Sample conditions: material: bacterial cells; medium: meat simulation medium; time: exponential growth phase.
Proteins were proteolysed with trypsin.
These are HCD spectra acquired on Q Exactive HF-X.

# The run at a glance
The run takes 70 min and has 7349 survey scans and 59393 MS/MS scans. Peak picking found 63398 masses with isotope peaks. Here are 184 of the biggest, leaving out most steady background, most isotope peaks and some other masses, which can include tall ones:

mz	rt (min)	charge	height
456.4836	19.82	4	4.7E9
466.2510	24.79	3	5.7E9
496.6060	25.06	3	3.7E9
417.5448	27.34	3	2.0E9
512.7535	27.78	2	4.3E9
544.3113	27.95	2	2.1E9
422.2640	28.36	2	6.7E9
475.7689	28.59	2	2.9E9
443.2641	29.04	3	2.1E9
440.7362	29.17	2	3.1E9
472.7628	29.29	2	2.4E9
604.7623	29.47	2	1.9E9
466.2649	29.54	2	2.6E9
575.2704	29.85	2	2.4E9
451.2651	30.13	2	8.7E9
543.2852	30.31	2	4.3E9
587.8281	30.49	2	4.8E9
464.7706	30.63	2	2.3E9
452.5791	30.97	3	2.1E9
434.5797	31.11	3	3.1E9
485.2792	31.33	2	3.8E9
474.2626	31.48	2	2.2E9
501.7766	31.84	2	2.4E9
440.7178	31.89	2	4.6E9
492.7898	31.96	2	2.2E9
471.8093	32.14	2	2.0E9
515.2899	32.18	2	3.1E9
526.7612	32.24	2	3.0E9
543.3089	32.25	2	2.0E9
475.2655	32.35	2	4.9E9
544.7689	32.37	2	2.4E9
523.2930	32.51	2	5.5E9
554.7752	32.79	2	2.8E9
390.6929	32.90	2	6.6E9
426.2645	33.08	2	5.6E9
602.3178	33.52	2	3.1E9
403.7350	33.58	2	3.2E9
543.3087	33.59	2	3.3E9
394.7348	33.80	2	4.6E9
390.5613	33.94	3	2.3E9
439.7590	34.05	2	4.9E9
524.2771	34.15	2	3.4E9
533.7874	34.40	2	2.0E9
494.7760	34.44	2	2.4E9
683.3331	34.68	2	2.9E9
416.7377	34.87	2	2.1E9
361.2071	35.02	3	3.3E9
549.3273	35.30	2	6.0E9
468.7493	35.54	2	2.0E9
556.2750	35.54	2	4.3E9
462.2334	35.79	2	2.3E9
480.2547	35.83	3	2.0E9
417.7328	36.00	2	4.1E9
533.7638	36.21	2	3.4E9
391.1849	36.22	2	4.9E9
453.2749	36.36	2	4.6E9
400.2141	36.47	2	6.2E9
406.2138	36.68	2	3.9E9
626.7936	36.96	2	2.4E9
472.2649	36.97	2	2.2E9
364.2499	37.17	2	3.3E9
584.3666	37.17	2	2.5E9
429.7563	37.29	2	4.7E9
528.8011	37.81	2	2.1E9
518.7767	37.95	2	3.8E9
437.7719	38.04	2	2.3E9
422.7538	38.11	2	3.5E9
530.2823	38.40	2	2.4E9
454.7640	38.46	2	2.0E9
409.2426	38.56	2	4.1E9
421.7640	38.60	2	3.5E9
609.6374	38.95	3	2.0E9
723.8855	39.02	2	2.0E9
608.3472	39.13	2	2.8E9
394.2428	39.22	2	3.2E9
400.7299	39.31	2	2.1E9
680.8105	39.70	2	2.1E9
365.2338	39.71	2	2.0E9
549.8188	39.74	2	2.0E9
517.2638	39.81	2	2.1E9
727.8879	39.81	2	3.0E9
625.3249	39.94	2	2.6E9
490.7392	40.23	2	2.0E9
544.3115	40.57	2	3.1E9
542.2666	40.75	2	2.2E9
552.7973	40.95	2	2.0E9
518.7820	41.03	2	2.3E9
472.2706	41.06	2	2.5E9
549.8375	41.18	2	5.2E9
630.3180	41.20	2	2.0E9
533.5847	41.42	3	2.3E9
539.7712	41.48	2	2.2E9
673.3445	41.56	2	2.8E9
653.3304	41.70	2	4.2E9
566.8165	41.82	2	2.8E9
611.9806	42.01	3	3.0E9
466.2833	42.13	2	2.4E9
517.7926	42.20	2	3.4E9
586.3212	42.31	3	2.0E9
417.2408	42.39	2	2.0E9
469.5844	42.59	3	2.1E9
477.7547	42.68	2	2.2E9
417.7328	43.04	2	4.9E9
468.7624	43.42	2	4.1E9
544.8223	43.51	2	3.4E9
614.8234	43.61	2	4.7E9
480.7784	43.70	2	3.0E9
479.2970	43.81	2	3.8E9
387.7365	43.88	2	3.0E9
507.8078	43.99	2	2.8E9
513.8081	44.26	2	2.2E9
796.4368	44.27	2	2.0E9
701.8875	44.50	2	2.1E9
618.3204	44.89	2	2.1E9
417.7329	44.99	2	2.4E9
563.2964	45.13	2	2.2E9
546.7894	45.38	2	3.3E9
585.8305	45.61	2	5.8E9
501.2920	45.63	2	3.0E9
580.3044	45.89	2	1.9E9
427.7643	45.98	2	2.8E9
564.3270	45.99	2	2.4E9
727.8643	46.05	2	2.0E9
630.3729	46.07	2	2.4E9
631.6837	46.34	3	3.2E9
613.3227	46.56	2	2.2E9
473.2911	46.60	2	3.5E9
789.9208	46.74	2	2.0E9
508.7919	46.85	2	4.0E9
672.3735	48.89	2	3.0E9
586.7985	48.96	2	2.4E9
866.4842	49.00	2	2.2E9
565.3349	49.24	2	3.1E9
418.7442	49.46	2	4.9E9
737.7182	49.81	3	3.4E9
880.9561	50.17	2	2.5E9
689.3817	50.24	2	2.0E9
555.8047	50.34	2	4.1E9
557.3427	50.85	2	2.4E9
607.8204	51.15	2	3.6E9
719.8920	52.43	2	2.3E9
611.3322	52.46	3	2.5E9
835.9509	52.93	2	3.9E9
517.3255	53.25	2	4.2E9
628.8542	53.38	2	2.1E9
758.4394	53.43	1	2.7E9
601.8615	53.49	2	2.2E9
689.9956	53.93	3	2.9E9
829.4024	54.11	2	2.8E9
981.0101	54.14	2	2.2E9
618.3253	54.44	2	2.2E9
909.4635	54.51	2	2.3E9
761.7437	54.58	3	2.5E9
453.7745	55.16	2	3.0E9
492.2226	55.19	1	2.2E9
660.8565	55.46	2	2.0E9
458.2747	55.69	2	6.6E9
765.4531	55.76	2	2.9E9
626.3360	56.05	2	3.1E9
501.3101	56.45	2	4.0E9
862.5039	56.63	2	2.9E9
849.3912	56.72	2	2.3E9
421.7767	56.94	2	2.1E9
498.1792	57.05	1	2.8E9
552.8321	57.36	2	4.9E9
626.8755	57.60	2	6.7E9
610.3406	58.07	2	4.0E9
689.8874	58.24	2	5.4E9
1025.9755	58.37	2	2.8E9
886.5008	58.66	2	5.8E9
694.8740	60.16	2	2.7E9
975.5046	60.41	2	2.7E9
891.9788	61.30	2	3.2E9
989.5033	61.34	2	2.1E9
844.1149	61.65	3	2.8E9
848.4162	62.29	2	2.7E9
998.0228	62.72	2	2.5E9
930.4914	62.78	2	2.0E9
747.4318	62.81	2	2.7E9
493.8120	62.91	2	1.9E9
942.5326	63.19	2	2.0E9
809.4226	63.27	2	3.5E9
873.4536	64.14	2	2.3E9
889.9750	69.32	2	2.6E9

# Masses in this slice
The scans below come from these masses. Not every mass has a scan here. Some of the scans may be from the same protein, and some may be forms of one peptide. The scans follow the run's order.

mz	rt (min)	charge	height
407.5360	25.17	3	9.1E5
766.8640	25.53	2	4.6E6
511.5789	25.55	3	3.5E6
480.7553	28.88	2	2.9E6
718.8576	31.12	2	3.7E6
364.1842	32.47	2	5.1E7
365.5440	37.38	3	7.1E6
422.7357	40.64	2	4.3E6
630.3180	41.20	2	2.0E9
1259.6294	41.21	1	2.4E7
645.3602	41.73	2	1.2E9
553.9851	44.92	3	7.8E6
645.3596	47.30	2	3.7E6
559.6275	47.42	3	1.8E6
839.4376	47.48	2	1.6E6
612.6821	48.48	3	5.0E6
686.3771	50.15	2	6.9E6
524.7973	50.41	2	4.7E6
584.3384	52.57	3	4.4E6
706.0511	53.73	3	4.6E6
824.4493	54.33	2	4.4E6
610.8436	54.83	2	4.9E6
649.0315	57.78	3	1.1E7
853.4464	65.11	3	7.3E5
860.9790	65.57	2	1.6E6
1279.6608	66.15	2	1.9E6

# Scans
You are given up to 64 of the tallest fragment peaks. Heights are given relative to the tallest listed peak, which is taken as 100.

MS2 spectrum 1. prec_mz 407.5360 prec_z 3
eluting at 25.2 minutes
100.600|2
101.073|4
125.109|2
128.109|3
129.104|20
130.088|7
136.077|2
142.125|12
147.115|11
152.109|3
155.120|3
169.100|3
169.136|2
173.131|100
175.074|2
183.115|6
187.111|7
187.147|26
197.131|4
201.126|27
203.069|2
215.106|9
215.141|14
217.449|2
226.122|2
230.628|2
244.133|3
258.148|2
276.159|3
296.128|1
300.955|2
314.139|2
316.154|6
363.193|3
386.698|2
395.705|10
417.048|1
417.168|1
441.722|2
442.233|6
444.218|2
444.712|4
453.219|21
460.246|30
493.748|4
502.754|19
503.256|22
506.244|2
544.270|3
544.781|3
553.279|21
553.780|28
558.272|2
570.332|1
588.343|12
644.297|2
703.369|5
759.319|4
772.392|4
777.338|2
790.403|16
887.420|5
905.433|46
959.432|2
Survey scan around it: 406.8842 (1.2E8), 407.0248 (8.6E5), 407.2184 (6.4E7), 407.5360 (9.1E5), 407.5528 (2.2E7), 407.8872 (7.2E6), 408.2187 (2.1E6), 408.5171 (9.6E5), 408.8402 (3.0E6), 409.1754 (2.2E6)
Shortlist:
- TDVSDAEQVEK	90%
Fragment matches:
immonium Q 101.07
y1-H2O 129.10
y1-NH3 130.09
y1 147.12
y2-H2O 258.15
y2 276.16
b3 316.15
int(DVSD) 417.17
y8-H2O(2+) 444.22
y8(2+) 453.22
y9-H2O(2+) 493.75
y9(2+) 502.75
y9(2+) M+1 503.26
y6 703.37
y8-H2O 887.42
y8 905.43

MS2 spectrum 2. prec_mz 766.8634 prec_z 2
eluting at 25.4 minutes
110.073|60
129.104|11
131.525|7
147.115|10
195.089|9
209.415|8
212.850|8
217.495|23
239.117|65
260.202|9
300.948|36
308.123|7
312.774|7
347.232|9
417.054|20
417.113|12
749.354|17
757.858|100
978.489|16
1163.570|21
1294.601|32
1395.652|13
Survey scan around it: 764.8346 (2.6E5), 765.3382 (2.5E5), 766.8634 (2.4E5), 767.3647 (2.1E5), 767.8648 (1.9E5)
Shortlist:
- HTMGQTQSGEESLK	99%
Fragment matches:
immonium H 110.07
y1-H2O 129.10
y1 147.12
b2 239.12
y2 260.20
y3 347.23
prec-H2O(2+) 757.86
y9 978.49
y11 1163.57
y12 1294.60
y13 1395.65

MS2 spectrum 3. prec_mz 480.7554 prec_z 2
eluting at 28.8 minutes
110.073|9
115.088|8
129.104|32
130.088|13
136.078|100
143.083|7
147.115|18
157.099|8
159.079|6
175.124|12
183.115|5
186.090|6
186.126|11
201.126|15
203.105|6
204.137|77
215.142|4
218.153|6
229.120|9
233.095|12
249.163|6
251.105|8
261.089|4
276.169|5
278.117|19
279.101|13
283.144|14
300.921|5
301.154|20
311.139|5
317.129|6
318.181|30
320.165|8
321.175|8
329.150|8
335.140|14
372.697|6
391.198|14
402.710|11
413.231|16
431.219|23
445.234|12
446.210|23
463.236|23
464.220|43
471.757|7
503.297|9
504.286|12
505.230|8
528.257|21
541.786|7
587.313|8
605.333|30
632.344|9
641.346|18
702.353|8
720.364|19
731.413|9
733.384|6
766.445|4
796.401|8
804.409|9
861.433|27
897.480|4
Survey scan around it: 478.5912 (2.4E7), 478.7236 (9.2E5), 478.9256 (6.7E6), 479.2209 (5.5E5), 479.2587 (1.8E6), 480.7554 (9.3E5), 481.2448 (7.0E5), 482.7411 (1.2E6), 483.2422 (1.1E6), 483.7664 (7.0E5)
Shortlist:
- VGYLDHTR	99%
Fragment matches:
immonium H 110.07
a2 129.10
immonium Y 136.08
b2 157.10
y1 175.12
y2 276.17
b3 320.17
y5(2+) 321.18
y6(2+) 402.71
y3 413.23
y7(2+) 431.22
y4 528.26
y5 641.35
y6 804.41
y7 861.43

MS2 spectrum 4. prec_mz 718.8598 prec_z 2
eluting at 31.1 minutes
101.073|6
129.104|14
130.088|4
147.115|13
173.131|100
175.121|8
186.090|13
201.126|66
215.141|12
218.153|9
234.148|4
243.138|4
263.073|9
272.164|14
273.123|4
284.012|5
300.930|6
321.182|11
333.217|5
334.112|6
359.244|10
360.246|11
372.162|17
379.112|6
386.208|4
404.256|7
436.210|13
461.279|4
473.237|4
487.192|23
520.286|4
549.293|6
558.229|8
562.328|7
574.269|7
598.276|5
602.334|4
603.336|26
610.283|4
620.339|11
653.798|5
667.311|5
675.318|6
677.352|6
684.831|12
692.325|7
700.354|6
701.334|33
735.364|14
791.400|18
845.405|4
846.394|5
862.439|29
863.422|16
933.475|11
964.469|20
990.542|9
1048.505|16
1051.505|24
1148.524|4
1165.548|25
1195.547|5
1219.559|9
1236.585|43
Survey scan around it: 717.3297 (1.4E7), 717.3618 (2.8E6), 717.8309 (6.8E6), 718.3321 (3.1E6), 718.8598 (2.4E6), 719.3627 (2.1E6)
Shortlist:
- TVANSTQDALDSSK	99%
Fragment matches:
immonium Q 101.07
y1-H2O 129.10
y1-NH3 130.09
y1 147.12
a2 173.13
int(AN) 186.09
b2 201.13
y2 234.15
b3 272.16
int(ANS) 273.12
y3 321.18
b4 386.21
y4 436.21
b5 473.24
y5 549.29
y11-H2O(2+) 574.27
y12-NH3(2+) 610.28
y6 620.34
y7 735.36
y8-H2O 845.41
y8-NH3 846.39
y8 863.42
y9 964.47
y10 1051.51
y11-NH3 1148.52
y11 1165.55
y12-NH3 1219.56
y12 1236.59
Another precursor seems to contribute: EIM[+15.9949]DAANDTGASVK, charge 2, m/z 719.34; its peaks: b2 243.14, y3 333.22, y4 404.26, y5 461.28, y6 562.33, y7 677.35, y8 791.40, y9 862.44, y10 933.48, y11 1048.51, y12 1195.55

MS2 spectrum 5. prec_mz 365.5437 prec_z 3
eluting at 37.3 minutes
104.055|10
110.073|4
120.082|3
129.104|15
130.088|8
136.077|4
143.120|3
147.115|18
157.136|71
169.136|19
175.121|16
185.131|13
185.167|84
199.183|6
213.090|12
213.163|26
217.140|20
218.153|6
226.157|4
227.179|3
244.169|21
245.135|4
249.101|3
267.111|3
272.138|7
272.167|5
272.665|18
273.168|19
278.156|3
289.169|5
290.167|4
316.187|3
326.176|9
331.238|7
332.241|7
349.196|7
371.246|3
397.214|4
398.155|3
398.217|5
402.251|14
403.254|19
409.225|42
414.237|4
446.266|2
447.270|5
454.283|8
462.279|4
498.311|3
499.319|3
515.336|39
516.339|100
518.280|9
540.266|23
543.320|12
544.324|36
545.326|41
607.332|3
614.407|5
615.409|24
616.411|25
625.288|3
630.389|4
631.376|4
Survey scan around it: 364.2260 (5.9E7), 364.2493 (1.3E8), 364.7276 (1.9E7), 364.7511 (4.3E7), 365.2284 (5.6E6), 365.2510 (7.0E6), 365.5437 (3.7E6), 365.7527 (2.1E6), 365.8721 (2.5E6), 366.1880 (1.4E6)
Shortlist: no peptide assigned

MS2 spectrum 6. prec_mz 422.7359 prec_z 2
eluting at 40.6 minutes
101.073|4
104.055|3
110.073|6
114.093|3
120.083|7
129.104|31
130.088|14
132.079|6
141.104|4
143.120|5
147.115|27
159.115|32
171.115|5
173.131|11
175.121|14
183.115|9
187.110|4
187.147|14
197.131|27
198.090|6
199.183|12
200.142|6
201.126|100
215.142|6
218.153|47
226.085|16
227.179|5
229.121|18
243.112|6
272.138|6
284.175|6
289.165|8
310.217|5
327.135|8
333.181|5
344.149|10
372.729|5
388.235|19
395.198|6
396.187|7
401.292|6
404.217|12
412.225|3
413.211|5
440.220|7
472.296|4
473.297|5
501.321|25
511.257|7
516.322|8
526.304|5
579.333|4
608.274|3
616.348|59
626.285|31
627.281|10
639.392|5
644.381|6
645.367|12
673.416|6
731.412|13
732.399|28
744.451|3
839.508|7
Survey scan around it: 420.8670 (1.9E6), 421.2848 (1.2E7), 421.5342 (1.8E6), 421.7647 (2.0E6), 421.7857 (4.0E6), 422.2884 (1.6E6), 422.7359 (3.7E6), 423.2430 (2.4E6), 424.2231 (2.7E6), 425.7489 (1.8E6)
Shortlist:
- DLDLVNR	99%
Fragment matches:
y1 175.12
a2 201.13
b2 229.12
y2-NH3 272.14
y2 289.17
b3 344.15
y3 388.24
y4 501.32
y5 616.35

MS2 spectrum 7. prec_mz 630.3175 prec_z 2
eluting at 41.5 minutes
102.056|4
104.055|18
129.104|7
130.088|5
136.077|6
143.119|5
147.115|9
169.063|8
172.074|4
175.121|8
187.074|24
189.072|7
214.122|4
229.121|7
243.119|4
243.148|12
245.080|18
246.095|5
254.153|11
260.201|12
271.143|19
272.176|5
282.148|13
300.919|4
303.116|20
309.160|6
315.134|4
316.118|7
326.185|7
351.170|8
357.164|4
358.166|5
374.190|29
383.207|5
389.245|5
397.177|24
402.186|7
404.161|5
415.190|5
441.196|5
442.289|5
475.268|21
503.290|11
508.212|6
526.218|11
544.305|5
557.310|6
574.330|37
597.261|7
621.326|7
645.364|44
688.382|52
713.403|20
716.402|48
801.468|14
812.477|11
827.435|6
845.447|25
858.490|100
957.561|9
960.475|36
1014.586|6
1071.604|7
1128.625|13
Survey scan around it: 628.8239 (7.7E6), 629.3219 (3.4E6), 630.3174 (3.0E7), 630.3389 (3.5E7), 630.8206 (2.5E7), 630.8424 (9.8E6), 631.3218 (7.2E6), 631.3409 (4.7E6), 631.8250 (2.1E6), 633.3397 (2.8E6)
Shortlist:
- EGLDEAAANELK	99%
Fragment matches:
a1 102.06
y1-H2O 129.10
y1-NH3 130.09
y1 147.12
b2-H2O 169.06
b2 187.07
int(AAA) 214.12
y2 260.20
b3-H2O 282.15
int(ANE) 315.13
int(DEA) 316.12
int(LDE) 358.17
y3 389.25
b4-H2O 397.18
b4 415.19
y4 503.29
b5-H2O 526.22
y5 574.33
b6-H2O 597.26
y6 645.36
y7 716.40
y8-H2O 827.44
y8 845.45
y9 960.48
Another precursor seems to contribute: MGGGVGINVSNVR, charge 2, m/z 630.34; its peaks: y1 175.12, b2 189.07, b3 246.10, b4 303.12, b5 402.19, y4 475.27, y6 688.38, y7 801.47, y8 858.49, y9 957.56, y10 1014.59, y11 1071.60, y12 1128.63

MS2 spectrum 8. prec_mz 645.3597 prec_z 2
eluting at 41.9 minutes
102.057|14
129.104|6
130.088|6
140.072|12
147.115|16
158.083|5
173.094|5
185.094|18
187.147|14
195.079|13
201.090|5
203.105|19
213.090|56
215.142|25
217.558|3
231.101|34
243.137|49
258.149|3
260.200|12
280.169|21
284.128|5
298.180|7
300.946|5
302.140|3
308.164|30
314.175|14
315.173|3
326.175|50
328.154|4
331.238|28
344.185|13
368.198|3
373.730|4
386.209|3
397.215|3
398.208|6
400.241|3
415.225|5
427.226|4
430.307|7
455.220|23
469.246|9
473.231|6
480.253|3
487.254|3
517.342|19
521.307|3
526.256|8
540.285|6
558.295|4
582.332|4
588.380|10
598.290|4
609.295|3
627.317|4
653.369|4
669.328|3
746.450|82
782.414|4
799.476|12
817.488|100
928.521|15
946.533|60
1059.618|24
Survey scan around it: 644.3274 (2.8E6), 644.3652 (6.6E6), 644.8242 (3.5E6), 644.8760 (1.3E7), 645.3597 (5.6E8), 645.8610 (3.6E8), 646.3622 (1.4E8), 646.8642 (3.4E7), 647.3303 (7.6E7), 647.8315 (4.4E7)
Shortlist:
- ETLEATGASVALK	99%
Fragment matches:
a1 102.06
y1-H2O 129.10
y1-NH3 130.09
y1 147.12
int(AT) 173.09
int(TL-CO) 187.15
int(EA) 201.09
a2 203.11
b2-H2O 213.09
int(TL) 215.14
b2 231.10
int(LE) 243.14
int(ASV) 258.15
y2 260.20
int(EAT-H2O) 284.13
int(EAT) 302.14
int(LEA) 314.18
int(GASV) 315.17
b3-H2O 326.18
y3 331.24
b3 344.19
y8(2+) 373.73
y9-H2O(2+) 400.24
int(TLEA) 415.23
y4 430.31
b4-H2O 455.22
b4 473.23
y5 517.34
y11-H2O(2+) 521.31
b5-H2O 526.26
y6 588.38
y8 746.45
y9-H2O 799.48
y9 817.49
y10-H2O 928.52
y10 946.53
y11 1059.62

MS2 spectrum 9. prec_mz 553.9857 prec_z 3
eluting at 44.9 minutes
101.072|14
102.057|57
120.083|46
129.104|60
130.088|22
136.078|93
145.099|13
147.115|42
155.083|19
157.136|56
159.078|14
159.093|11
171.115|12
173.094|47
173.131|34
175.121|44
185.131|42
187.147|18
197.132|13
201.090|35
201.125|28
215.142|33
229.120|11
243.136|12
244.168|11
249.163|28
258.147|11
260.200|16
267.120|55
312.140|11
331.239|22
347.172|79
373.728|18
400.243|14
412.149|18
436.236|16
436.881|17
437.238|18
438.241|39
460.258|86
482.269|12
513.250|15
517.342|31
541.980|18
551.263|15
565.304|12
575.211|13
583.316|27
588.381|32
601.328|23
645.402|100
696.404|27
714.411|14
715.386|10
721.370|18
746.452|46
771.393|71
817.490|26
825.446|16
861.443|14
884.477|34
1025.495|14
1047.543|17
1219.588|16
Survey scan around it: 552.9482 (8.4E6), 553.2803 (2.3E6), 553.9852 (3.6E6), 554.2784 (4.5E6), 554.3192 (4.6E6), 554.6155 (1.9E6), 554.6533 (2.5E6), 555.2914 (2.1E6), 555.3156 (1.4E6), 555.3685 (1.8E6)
Compared with scan 8, this peptide measures about 370.23 Da heavier. The peaks in common include that scan's y1, y2, y3, y5, y6, y8, y8(2+) and y9. Moved by the same mass: scan 8's b2 to 601.33 (b5 here), b3 to 714.41 (b6 here).
Shortlist:
- ELKETLEATGASVALK	99%
Fragment matches:
a1 102.06
y1-H2O 129.10
y1-NH3 130.09
y1 147.12
a2 215.14
b2 243.14
int(ASV) 258.15
y2 260.20
y3 331.24
y8(2+) 373.73
y9-H2O(2+) 400.24
b4-H2O 482.27
y5 517.34
b5-H2O 583.32
y6 588.38
b5 601.33
y7 645.40
b6-H2O 696.40
b6 714.41
y8 746.45
y9 817.49
b7-H2O 825.45

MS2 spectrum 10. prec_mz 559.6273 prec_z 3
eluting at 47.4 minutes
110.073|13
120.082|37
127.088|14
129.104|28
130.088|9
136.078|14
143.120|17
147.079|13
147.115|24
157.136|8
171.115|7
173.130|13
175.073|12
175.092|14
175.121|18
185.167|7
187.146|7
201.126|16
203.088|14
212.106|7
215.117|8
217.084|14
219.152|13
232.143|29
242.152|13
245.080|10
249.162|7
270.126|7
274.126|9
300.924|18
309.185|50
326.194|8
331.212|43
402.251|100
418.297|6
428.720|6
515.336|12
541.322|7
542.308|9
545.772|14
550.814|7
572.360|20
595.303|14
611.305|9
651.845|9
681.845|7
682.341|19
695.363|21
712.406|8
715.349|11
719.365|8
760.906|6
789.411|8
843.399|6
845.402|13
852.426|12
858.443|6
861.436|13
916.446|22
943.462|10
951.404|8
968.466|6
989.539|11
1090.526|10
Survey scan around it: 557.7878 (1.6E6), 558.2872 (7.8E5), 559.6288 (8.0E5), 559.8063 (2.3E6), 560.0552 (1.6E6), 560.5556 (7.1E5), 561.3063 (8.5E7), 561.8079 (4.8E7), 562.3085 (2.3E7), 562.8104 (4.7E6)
Shortlist:
- SSLSLVFSHGESEGLK	99%
Fragment matches:
immonium H 110.07
immonium F 120.08
y1-H2O 129.10
y1-NH3 130.09
a2 147.08
y1 147.12
b2 175.07
y8(2+) 428.72
y10(2+) 545.77
y11(2+) 595.30
y12(2+) 651.85
y13(2+) 695.36
y7 719.37
y9 943.46
y10 1090.53
Another precursor seems to contribute: DEDNKLQLVHTLNGSGLAVGR, charge 4, m/z 559.81; its peaks: y1 175.12, y2 232.14, b2 245.08, y3 331.21, y4 402.25, y5 515.34, y6 572.36, b7 843.40

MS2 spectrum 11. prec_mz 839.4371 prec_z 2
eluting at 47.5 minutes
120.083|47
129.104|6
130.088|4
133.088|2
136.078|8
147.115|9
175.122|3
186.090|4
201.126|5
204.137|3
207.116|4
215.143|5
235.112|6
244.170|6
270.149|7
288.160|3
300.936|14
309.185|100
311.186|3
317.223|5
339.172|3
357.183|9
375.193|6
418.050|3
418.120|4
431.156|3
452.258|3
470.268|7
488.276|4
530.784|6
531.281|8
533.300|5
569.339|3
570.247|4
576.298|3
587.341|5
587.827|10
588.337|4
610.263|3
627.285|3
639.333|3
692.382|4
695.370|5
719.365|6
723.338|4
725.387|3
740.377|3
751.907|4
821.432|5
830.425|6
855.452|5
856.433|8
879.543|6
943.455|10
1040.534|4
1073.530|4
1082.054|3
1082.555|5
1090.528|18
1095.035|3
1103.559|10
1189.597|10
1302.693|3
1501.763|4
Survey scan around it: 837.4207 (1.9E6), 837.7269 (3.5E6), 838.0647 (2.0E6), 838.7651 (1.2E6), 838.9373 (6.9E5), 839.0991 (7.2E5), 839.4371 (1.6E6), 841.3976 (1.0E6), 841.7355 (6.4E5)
Shortlist:
- SSLSLVFSHGESEGLK selected as M+1	99%
Fragment matches:
immonium F 120.08
y1-H2O 129.10
y1-NH3 130.09
y1 147.12
b3-H2O 270.15
b3 288.16
y3 317.22
b4-H2O 357.18
b4 375.19
b5-H2O 470.27
b5 488.28
y5 533.30
b6-H2O 569.34
b6 587.34
y13(2+) 695.37
y7 719.37
y14(2+) 751.91
prec-NH3(2+) 830.43
y8 856.43
y9 943.46
y10 1090.53
y11 1189.60
y12 1302.69

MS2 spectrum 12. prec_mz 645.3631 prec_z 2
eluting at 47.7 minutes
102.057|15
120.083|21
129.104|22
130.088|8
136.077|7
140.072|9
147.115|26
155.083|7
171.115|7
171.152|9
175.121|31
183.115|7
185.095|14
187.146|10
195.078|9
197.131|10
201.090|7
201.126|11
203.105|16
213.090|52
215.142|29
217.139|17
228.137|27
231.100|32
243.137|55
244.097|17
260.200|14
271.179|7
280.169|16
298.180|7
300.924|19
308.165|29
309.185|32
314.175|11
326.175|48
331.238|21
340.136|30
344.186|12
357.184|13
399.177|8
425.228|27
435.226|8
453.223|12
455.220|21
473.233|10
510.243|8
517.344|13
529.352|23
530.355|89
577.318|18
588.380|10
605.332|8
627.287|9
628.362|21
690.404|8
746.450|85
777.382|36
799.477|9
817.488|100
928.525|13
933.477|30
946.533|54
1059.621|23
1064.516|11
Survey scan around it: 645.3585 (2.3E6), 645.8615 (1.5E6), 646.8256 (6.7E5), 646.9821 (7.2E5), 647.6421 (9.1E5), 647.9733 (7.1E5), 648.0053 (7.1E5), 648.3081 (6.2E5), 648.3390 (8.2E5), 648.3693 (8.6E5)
The same precursor as scan 8, but 6 min later. Shared peaks include that scan's y2, y3, y5, y6, y8, y9, y10 and y11.
Shortlist:
- ETLEATGASVALK	90%
Fragment matches:
a1 102.06
y1-H2O 129.10
y1-NH3 130.09
y1 147.12
int(VA) 171.12
int(TL-CO) 187.15
int(TL-H2O) 197.13
int(EA) 201.09
a2 203.11
b2-H2O 213.09
int(TL) 215.14
b2 231.10
int(LE) 243.14
y2 260.20
int(LEA) 314.18
b3-H2O 326.18
y3 331.24
b3 344.19
b4-H2O 455.22
b4 473.23
y5 517.34
y6 588.38
y8 746.45
y9-H2O 799.48
y9 817.49
y10-H2O 928.53
y10 946.53
y11 1059.62

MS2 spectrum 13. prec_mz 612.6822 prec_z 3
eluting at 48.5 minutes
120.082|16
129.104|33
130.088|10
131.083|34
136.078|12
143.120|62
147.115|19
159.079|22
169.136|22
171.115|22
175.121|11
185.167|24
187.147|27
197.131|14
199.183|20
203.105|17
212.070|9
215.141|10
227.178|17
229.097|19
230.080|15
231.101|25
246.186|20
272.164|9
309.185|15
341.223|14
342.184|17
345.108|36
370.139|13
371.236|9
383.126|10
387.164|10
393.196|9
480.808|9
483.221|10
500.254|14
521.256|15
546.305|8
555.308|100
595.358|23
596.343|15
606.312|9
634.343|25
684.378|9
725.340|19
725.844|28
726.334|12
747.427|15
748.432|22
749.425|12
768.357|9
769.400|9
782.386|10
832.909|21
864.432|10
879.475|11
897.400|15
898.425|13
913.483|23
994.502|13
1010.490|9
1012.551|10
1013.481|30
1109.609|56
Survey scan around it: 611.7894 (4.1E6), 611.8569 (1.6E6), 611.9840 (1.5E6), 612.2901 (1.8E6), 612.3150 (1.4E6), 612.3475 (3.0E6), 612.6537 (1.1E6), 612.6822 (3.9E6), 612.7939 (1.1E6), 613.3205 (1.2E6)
Shortlist:
- SANNLLIPVTQSVHDVK selected as M+1	99%
Fragment matches:
y1-H2O 129.10
y1-NH3 130.09
a2 131.08
y1 147.12
b2 159.08
y2 246.19
int(NLL) 341.22
int(NNL) 342.18
b4-NH3 370.14
b4 387.16
b5-NH3 483.22
b5 500.25
y10-H2O(2+) 546.31
y10(2+) 555.31
y6 684.38
y8 913.48
y9 1012.55
y10 1109.61

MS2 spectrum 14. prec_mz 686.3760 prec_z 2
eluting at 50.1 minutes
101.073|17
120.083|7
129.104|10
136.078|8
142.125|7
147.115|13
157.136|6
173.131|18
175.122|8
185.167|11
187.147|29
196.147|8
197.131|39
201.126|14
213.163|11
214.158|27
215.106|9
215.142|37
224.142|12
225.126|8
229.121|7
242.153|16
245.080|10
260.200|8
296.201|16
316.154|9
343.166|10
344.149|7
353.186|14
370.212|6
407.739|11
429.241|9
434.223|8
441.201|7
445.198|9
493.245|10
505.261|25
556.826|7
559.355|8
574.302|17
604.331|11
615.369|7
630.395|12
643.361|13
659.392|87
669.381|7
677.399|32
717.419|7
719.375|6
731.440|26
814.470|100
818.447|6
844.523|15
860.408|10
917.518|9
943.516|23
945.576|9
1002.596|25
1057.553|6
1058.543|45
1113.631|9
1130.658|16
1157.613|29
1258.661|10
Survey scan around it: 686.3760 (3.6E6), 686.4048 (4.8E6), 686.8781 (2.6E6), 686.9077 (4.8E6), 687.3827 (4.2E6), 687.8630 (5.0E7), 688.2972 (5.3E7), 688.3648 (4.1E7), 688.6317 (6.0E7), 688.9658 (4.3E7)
Shortlist:
- ITVDEPLVAMQR	99%
Fragment matches:
immonium Q 101.07
y1 175.12
a2 187.15
b2-H2O 197.13
b2 215.14
b3-H2O 296.20
int(TVD) 316.15
int(VDE) 344.15
y7(2+) 407.74
b4 429.24
y3 434.22
int(VDEP) 441.20
int(TVDE) 445.20
y4 505.26
y5 604.33
y6 717.42
y7 814.47
y8 943.52
y9 1058.54
y10 1157.61
y11 1258.66
Another precursor seems to contribute: QLQGTITAGELLK, charge 2, m/z 686.41; its peaks: y1 147.12, b2 242.15, y2 260.20, b3 370.21, y5 559.36, y6 630.40, y7 731.44, y8 844.52, y9 945.58, y10 1002.60, y11 1130.66

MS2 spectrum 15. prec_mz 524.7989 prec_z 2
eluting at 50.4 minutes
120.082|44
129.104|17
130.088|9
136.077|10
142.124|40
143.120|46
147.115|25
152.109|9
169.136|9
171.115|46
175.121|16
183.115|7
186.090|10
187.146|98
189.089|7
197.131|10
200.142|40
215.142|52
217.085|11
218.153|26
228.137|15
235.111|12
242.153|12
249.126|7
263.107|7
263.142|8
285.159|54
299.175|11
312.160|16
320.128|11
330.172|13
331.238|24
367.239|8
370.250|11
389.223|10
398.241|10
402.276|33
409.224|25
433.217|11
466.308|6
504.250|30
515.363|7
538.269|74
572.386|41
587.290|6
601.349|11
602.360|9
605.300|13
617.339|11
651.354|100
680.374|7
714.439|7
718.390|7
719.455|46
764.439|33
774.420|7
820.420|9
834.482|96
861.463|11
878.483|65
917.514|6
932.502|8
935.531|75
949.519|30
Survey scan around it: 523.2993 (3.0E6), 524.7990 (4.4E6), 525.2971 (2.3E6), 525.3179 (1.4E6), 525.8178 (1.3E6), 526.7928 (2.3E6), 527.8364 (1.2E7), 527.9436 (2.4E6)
Shortlist:
- VANLIESFR	99%
Fragment matches:
immonium F 120.08
a2 143.12
b2 171.12
y1 175.12
b3 285.16
int(ANL) 299.18
a4 370.25
b4 398.24
y3 409.22
y4 538.27
y5 651.35
y6 764.44
y7-NH3 861.46
y7 878.48
y8-NH3 932.50
y8 949.52
Another precursor seems to contribute: ITDFGIAIAK, charge 2, m/z 524.81; its peaks: y1 147.12, b2 215.14, y2 218.15, b3 330.17, y3 331.24, y4 402.28, y5 515.36, y6 572.39, b7 718.39, y7 719.46, y8 834.48, y9 935.53

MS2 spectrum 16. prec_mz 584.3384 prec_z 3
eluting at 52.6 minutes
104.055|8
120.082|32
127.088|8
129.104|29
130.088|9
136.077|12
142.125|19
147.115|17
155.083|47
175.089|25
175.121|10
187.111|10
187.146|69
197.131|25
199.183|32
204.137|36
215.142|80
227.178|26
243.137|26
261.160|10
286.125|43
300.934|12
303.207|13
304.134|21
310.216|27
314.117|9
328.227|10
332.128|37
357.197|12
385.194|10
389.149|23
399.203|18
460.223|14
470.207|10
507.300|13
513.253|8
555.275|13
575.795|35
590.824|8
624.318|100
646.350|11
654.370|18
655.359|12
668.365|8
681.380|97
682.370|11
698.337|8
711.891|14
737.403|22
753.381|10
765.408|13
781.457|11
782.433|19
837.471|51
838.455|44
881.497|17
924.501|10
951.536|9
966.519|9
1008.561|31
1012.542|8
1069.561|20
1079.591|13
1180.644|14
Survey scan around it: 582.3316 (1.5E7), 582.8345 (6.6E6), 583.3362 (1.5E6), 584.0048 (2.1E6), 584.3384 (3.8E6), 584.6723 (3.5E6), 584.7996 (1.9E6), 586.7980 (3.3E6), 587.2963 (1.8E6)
Shortlist:
- ITILETAGLTLPQHDK selected as M+1	99%
Fragment matches:
y1-H2O 129.10
y1-NH3 130.09
y1 147.12
a2 187.15
b2-H2O 197.13
b2 215.14
b3-H2O 310.22
b3 328.23
y3 399.20
y11(2+) 590.82
y5 624.32
y12-H2O(2+) 646.35
y13(2+) 711.89
y6 737.40
b8-H2O 781.46
y7 838.46
y8 951.54
y9 1008.56
y10 1079.59
y11 1180.64

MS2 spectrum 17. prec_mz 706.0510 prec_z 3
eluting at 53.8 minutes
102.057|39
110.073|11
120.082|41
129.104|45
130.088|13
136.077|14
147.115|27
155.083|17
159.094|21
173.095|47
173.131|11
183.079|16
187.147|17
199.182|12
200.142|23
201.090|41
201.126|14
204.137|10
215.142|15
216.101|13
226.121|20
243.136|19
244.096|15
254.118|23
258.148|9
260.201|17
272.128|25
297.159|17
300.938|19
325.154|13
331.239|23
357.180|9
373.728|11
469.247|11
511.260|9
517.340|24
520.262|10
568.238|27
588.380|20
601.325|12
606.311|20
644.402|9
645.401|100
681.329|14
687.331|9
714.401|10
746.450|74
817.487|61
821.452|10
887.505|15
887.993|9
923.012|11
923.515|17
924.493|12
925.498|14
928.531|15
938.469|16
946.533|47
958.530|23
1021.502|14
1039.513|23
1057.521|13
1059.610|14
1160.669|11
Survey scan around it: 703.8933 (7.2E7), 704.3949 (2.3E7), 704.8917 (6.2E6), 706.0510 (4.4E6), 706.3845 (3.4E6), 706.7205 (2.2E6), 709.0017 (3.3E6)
Relative to scan 9, the neutral mass is about 456.20 Da heavier. Recurring here: scan 9's y2, y3, y5, y6, y7, y8, y8(2+) and y9. Shifted by that mass: scan 9's b5 to 1057.52 (b10 here).
Shortlist:
- EAAANELKETLEATGASVALK	99%
Fragment matches:
a1 102.06
y1-H2O 129.10
y1-NH3 130.09
y1 147.12
a2 173.10
b2-H2O 183.08
int(TL-CO) 187.15
b2 201.09
int(TL) 215.14
int(GAS) 216.10
int(EL) 243.14
int(NE) 244.10
b3-H2O 254.12
int(KE) 258.15
y2 260.20
b3 272.13
b4-H2O 325.15
y3 331.24
int(NEL) 357.18
y8(2+) 373.73
y5 517.34
b10-H2O(2+) 520.26
b6-H2O 568.24
y6 588.38
y7 645.40
b7-H2O 681.33
y8 746.45
y9 817.49
y18(2+) 923.01
y18(2+) M+1 923.52
b9-H2O 938.47
y10 946.53
y19(2+) 958.53
b10-H2O 1039.51
b10 1057.52
y11 1059.61
y12 1160.67

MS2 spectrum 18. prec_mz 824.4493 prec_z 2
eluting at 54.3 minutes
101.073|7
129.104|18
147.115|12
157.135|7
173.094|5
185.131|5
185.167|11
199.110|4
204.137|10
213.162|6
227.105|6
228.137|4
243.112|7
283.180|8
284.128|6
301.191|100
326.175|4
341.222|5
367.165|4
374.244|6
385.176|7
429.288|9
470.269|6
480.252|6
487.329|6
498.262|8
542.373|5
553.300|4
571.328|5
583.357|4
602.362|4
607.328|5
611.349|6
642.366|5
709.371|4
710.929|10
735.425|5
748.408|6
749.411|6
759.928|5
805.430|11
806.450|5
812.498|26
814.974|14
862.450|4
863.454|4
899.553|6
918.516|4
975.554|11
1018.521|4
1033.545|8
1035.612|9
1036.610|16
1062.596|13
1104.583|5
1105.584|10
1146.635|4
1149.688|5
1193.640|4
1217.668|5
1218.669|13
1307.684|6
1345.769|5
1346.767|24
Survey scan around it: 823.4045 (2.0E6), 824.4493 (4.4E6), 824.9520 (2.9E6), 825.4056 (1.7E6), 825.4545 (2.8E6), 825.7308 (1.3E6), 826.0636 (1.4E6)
Shortlist:
- LVQNMSYPIDINLK	90%
Fragment matches:
immonium Q 101.07
y1-H2O 129.10
y1 147.12
a2 185.17
b2 213.16
int(PID) 326.18
b3 341.22
y3 374.24
y4 487.33
y5 602.36
y12-H2O(2+) 709.37
y7 812.50
y8 975.55
y9 1062.60
y10 1193.64
y11 1307.68

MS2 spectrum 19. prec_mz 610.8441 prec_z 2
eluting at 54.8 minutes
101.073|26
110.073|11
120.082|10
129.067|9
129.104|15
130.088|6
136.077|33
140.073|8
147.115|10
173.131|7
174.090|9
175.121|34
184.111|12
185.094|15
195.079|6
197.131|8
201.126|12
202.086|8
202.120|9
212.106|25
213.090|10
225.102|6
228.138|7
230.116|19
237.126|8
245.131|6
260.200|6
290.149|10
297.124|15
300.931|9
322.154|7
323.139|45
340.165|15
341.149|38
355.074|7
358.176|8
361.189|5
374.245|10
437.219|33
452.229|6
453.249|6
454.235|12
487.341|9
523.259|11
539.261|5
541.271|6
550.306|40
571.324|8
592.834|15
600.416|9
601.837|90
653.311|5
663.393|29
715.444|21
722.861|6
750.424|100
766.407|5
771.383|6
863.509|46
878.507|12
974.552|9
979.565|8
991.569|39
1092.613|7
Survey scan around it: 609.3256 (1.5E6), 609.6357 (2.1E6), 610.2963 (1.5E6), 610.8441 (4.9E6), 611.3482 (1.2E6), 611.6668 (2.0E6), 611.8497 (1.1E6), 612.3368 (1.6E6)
Shortlist:
- QTQLSLLFDR	99%
Fragment matches:
a1 101.07
immonium F 120.08
int(LS-CO) 173.13
y1 175.12
int(LS) 201.13
a2 202.12
b2-H2O 212.11
b2-NH3 213.09
b2 230.12
y2 290.15
b3-H2O 340.17
b3-NH3 341.15
b3 358.18
y3 437.22
b4-H2O 453.25
b4-NH3 454.24
b5-NH3 541.27
y4 550.31
prec-H2O(2+) 601.84
y5 663.39
y6 750.42
y7 863.51
y8 991.57
y9 1092.61
Another precursor seems to contribute: NSLSHNLSTYDLLNIK, charge 3, m/z 611.33; its peaks: y1 147.12, b2 202.09, y2 260.20, y3 374.25, b5 539.26, y5 600.42, b6 653.31, y6 715.44, y7 878.51

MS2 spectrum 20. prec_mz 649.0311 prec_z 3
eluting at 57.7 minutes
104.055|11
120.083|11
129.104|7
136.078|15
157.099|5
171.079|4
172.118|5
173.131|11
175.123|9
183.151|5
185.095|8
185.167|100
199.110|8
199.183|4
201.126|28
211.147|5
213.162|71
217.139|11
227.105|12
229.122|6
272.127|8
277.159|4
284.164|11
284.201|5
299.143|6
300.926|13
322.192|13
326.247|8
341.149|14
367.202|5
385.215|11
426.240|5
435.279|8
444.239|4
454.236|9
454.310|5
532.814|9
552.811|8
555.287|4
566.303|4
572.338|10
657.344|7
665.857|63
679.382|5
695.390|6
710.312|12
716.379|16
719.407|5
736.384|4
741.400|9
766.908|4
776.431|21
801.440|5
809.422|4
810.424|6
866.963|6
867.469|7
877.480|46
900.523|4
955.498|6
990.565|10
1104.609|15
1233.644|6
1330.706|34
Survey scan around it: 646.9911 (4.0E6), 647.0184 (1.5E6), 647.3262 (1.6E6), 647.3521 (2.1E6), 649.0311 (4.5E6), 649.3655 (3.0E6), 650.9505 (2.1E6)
Shortlist:
- LVLSTTPENITGFHLFR	99%
Fragment matches:
immonium F 120.08
int(LS-CO) 173.13
y1 175.12
a2 185.17
int(TP) 199.11
int(LS) 201.13
b2 213.16
int(PE) 227.11
y2 322.19
b3 326.25
int(PEN) 341.15
y3 435.28
int(PENI) 454.24
y9(2+) 552.81
int(PENIT) 555.29
y4 572.34
y11-NH3(2+) 657.34
y11(2+) 665.86
y12(2+) 716.38
y5 719.41
y13(2+) 766.91
y6 776.43
y14(2+) 810.42
y15(2+) 866.96
y15(2+) M+1 867.47
y7 877.48
y8 990.57
y9 1104.61
y10 1233.64
y11 1330.71

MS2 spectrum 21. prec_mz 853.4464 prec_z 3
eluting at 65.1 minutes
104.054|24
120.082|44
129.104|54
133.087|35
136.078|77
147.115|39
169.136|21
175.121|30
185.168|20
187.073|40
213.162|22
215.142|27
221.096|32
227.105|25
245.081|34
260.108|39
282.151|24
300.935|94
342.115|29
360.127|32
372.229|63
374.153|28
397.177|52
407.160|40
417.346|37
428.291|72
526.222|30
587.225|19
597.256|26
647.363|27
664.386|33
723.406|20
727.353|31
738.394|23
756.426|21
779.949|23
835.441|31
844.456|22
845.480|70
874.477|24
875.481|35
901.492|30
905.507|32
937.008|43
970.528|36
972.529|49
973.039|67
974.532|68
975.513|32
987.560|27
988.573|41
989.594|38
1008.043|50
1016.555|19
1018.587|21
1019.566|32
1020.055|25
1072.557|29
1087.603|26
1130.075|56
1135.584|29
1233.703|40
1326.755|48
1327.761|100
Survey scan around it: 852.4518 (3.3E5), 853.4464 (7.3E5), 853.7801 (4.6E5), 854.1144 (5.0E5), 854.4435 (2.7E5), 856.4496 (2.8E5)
Shortlist:
- EGLDEAAANELKETLEATGAS[+27.9949]VALK	65%
- EGLDEAAANELKETLEAT[+27.9949]GASVALK	25%
- none of these	10%
The site of the modification is ambiguous.
Fragment matches (top candidate):
y1-H2O 129.10
y1 147.12
b2 187.07
b3-H2O 282.15
b4-H2O 397.18
b5-H2O 526.22
b6-H2O 597.26
y14(2+) 723.41
b14-H2O(2+) 727.35
y8-H2O 756.43
y15(2+) 779.95
y16(2+) 844.46
y9 845.48
y17(2+) 901.49
y18(2+) 937.01
y19(2+) 972.53
y19(2+) M+1 973.04
y10 974.53
y20(2+) 1008.04
y21(2+) 1072.56
y11 1087.60
y22(2+) 1130.08

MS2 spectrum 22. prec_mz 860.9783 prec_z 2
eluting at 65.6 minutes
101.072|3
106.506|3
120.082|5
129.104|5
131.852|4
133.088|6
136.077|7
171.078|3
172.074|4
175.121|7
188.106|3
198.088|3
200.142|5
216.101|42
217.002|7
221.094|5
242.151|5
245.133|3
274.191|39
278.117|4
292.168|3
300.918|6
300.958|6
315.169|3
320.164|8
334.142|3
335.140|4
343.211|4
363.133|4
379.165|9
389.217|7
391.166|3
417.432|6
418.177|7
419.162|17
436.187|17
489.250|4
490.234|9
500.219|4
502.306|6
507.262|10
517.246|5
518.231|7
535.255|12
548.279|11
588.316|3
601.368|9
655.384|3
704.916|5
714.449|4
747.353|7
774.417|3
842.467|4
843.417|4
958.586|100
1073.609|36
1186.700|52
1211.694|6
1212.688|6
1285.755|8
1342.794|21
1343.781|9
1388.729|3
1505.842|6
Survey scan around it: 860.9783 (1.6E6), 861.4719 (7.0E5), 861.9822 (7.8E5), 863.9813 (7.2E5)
Shortlist:
- TNYGVLDPFIVIDVR	99%
Fragment matches:
immonium F 120.08
immonium Y 136.08
y1 175.12
a2 188.11
b2-H2O 198.09
b2 216.10
int(YG) 221.09
int(PF) 245.13
y2 274.19
int(NY) 278.12
int(YGV) 320.16
int(NYG) 335.14
b3 379.17
y3 389.22
b4-H2O 418.18
b4-NH3 419.16
b4 436.19
y4 502.31
a5 507.26
b5-H2O 517.25
b5-NH3 518.23
b5 535.26
y5 601.37
y6 714.45
y8 958.59
y9 1073.61
y10 1186.70
y11 1285.76
y12 1342.79
y13 1505.84

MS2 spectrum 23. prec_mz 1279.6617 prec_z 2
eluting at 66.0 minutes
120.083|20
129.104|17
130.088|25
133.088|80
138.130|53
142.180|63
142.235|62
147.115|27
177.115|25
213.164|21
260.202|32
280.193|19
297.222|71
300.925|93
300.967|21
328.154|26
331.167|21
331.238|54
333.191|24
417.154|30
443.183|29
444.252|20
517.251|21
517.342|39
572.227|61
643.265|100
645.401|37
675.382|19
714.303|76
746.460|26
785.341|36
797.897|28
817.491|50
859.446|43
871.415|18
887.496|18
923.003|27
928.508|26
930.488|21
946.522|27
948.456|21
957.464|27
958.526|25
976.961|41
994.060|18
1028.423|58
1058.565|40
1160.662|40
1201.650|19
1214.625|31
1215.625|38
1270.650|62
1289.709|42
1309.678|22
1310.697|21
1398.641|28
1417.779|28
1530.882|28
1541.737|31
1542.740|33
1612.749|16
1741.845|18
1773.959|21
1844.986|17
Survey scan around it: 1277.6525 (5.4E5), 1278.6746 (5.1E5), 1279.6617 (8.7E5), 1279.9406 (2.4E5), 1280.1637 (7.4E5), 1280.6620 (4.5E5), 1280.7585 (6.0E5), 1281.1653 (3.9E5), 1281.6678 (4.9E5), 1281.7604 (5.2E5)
Against scan 17, the neutral mass is about 442.18 Da heavier. Shared peaks include scan 17's y5, y7, y8, y9, y10, y12, y18(2+) and y19(2+). Moved by the same mass: scan 17's b2 to 643.27 (b6 here), b3 to 714.30 (b7 here).
Shortlist:
- [+27.9949]-EGLDEAAANELKETLEATGASVALK	90%
Fragment matches:
y1-H2O 129.10
y1-NH3 130.09
y1 147.12
y2 260.20
b3 328.15
y3 331.24
b4 443.18
y5 517.34
b5 572.23
b6 643.27
y7 645.40
b7 714.30
y8 746.46
b8 785.34
b15-H2O(2+) 797.90
y9 817.49
b16(2+) 871.42
y17(2+) 887.50
y18(2+) 923.00
y10-H2O 928.51
y10 946.52
b18-H2O(2+) 948.46
b18(2+) 957.46
y19(2+) 958.53
b19-H2O(2+) 976.96
y20(2+) 994.06
b10 1028.42
y21(2+) 1058.57
y12 1160.66
prec-H2O(2+) 1270.65
y13 1289.71
b13 1398.64
y14 1417.78
y15 1530.88
b15 1612.75
b16 1741.85
y17 1773.96
y18 1844.99

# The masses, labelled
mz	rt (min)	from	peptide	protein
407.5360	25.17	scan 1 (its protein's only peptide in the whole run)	TDVSDAEQVEK	NAD(P)-dependent oxidoreductase (A0A1D2LFG5) (rests on one peptide)
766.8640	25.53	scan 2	HTMGQTQSGEESLK	ATP-binding protein (A0A9Q3XSH8)
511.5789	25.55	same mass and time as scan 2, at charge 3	HTMGQTQSGEESLK	ATP-binding protein (A0A9Q3XSH8)
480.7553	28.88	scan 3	VGYLDHTR	ATP-binding protein (A0A9Q3XSH8)
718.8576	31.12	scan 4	TVANSTQDALDSSK	ATP-binding protein (A0A9Q3XSH8)
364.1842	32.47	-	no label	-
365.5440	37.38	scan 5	no label	-
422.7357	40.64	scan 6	DLDLVNR	ATP-binding protein (A0A9Q3XSH8)
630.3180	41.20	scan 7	EGLDEAAANELK	rplL
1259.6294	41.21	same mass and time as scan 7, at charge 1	EGLDEAAANELK	rplL
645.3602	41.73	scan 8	ETLEATGASVALK	rplL
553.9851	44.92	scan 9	ELKETLEATGASVALK	rplL
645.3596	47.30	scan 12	ETLEATGASVALK	rplL
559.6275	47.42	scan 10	SSLSLVFSHGESEGLK	ATP-binding protein (A0A9Q3XSH8)
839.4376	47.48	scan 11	SSLSLVFSHGESEGLK selected as M+1	ATP-binding protein (A0A9Q3XSH8)
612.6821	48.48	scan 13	SANNLLIPVTQSVHDVK selected as M+1	ATP-binding protein (A0A9Q3XSH8)
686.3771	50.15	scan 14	ITVDEPLVAMQR	ATP-binding protein (A0A9Q3XSH8)
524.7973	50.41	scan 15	VANLIESFR	ATP-binding protein (A0A9Q3XSH8)
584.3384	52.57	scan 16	ITILETAGLTLPQHDK selected as M+1	ATP-binding protein (A0A9Q3XSH8)
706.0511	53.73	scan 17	EAAANELKETLEATGASVALK	rplL
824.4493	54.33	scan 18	LVQNMSYPIDINLK	ATP-binding protein (A0A9Q3XSH8)
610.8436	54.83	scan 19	QTQLSLLFDR	ATP-binding protein (A0A9Q3XSH8)
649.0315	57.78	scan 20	LVLSTTPENITGFHLFR	ATP-binding protein (A0A9Q3XSH8)
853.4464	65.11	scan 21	EGLDEAAANELKETLEATGAS[+27.9949]VALK (site uncertain)	rplL
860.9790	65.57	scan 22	TNYGVLDPFIVIDVR	ATP-binding protein (A0A9Q3XSH8)
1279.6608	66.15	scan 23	[+27.9949]-EGLDEAAANELKETLEATGASVALK	rplL

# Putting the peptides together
- Scans 2, 3, 4, 6, 10, 11, 13, 14, 15, 16, 18, 19, 20 and 22: 13 peptides of ATP-binding protein (KIJ12_01820, A0A9Q3XSH8). These scans cover residues 45-54, 69-75, 172-179, 242-272, 354-362, 429-442, 542-570, 641-656, 661-676, 740-756 and 811-822 of its 840 residues.
- Scans 7, 8, 9, 12, 17, 21 and 23: 5 peptides of Large ribosomal subunit protein bL12 (rplL, A0A9Q3SVM8). These scans cover residues 97-121 of its 121 residues.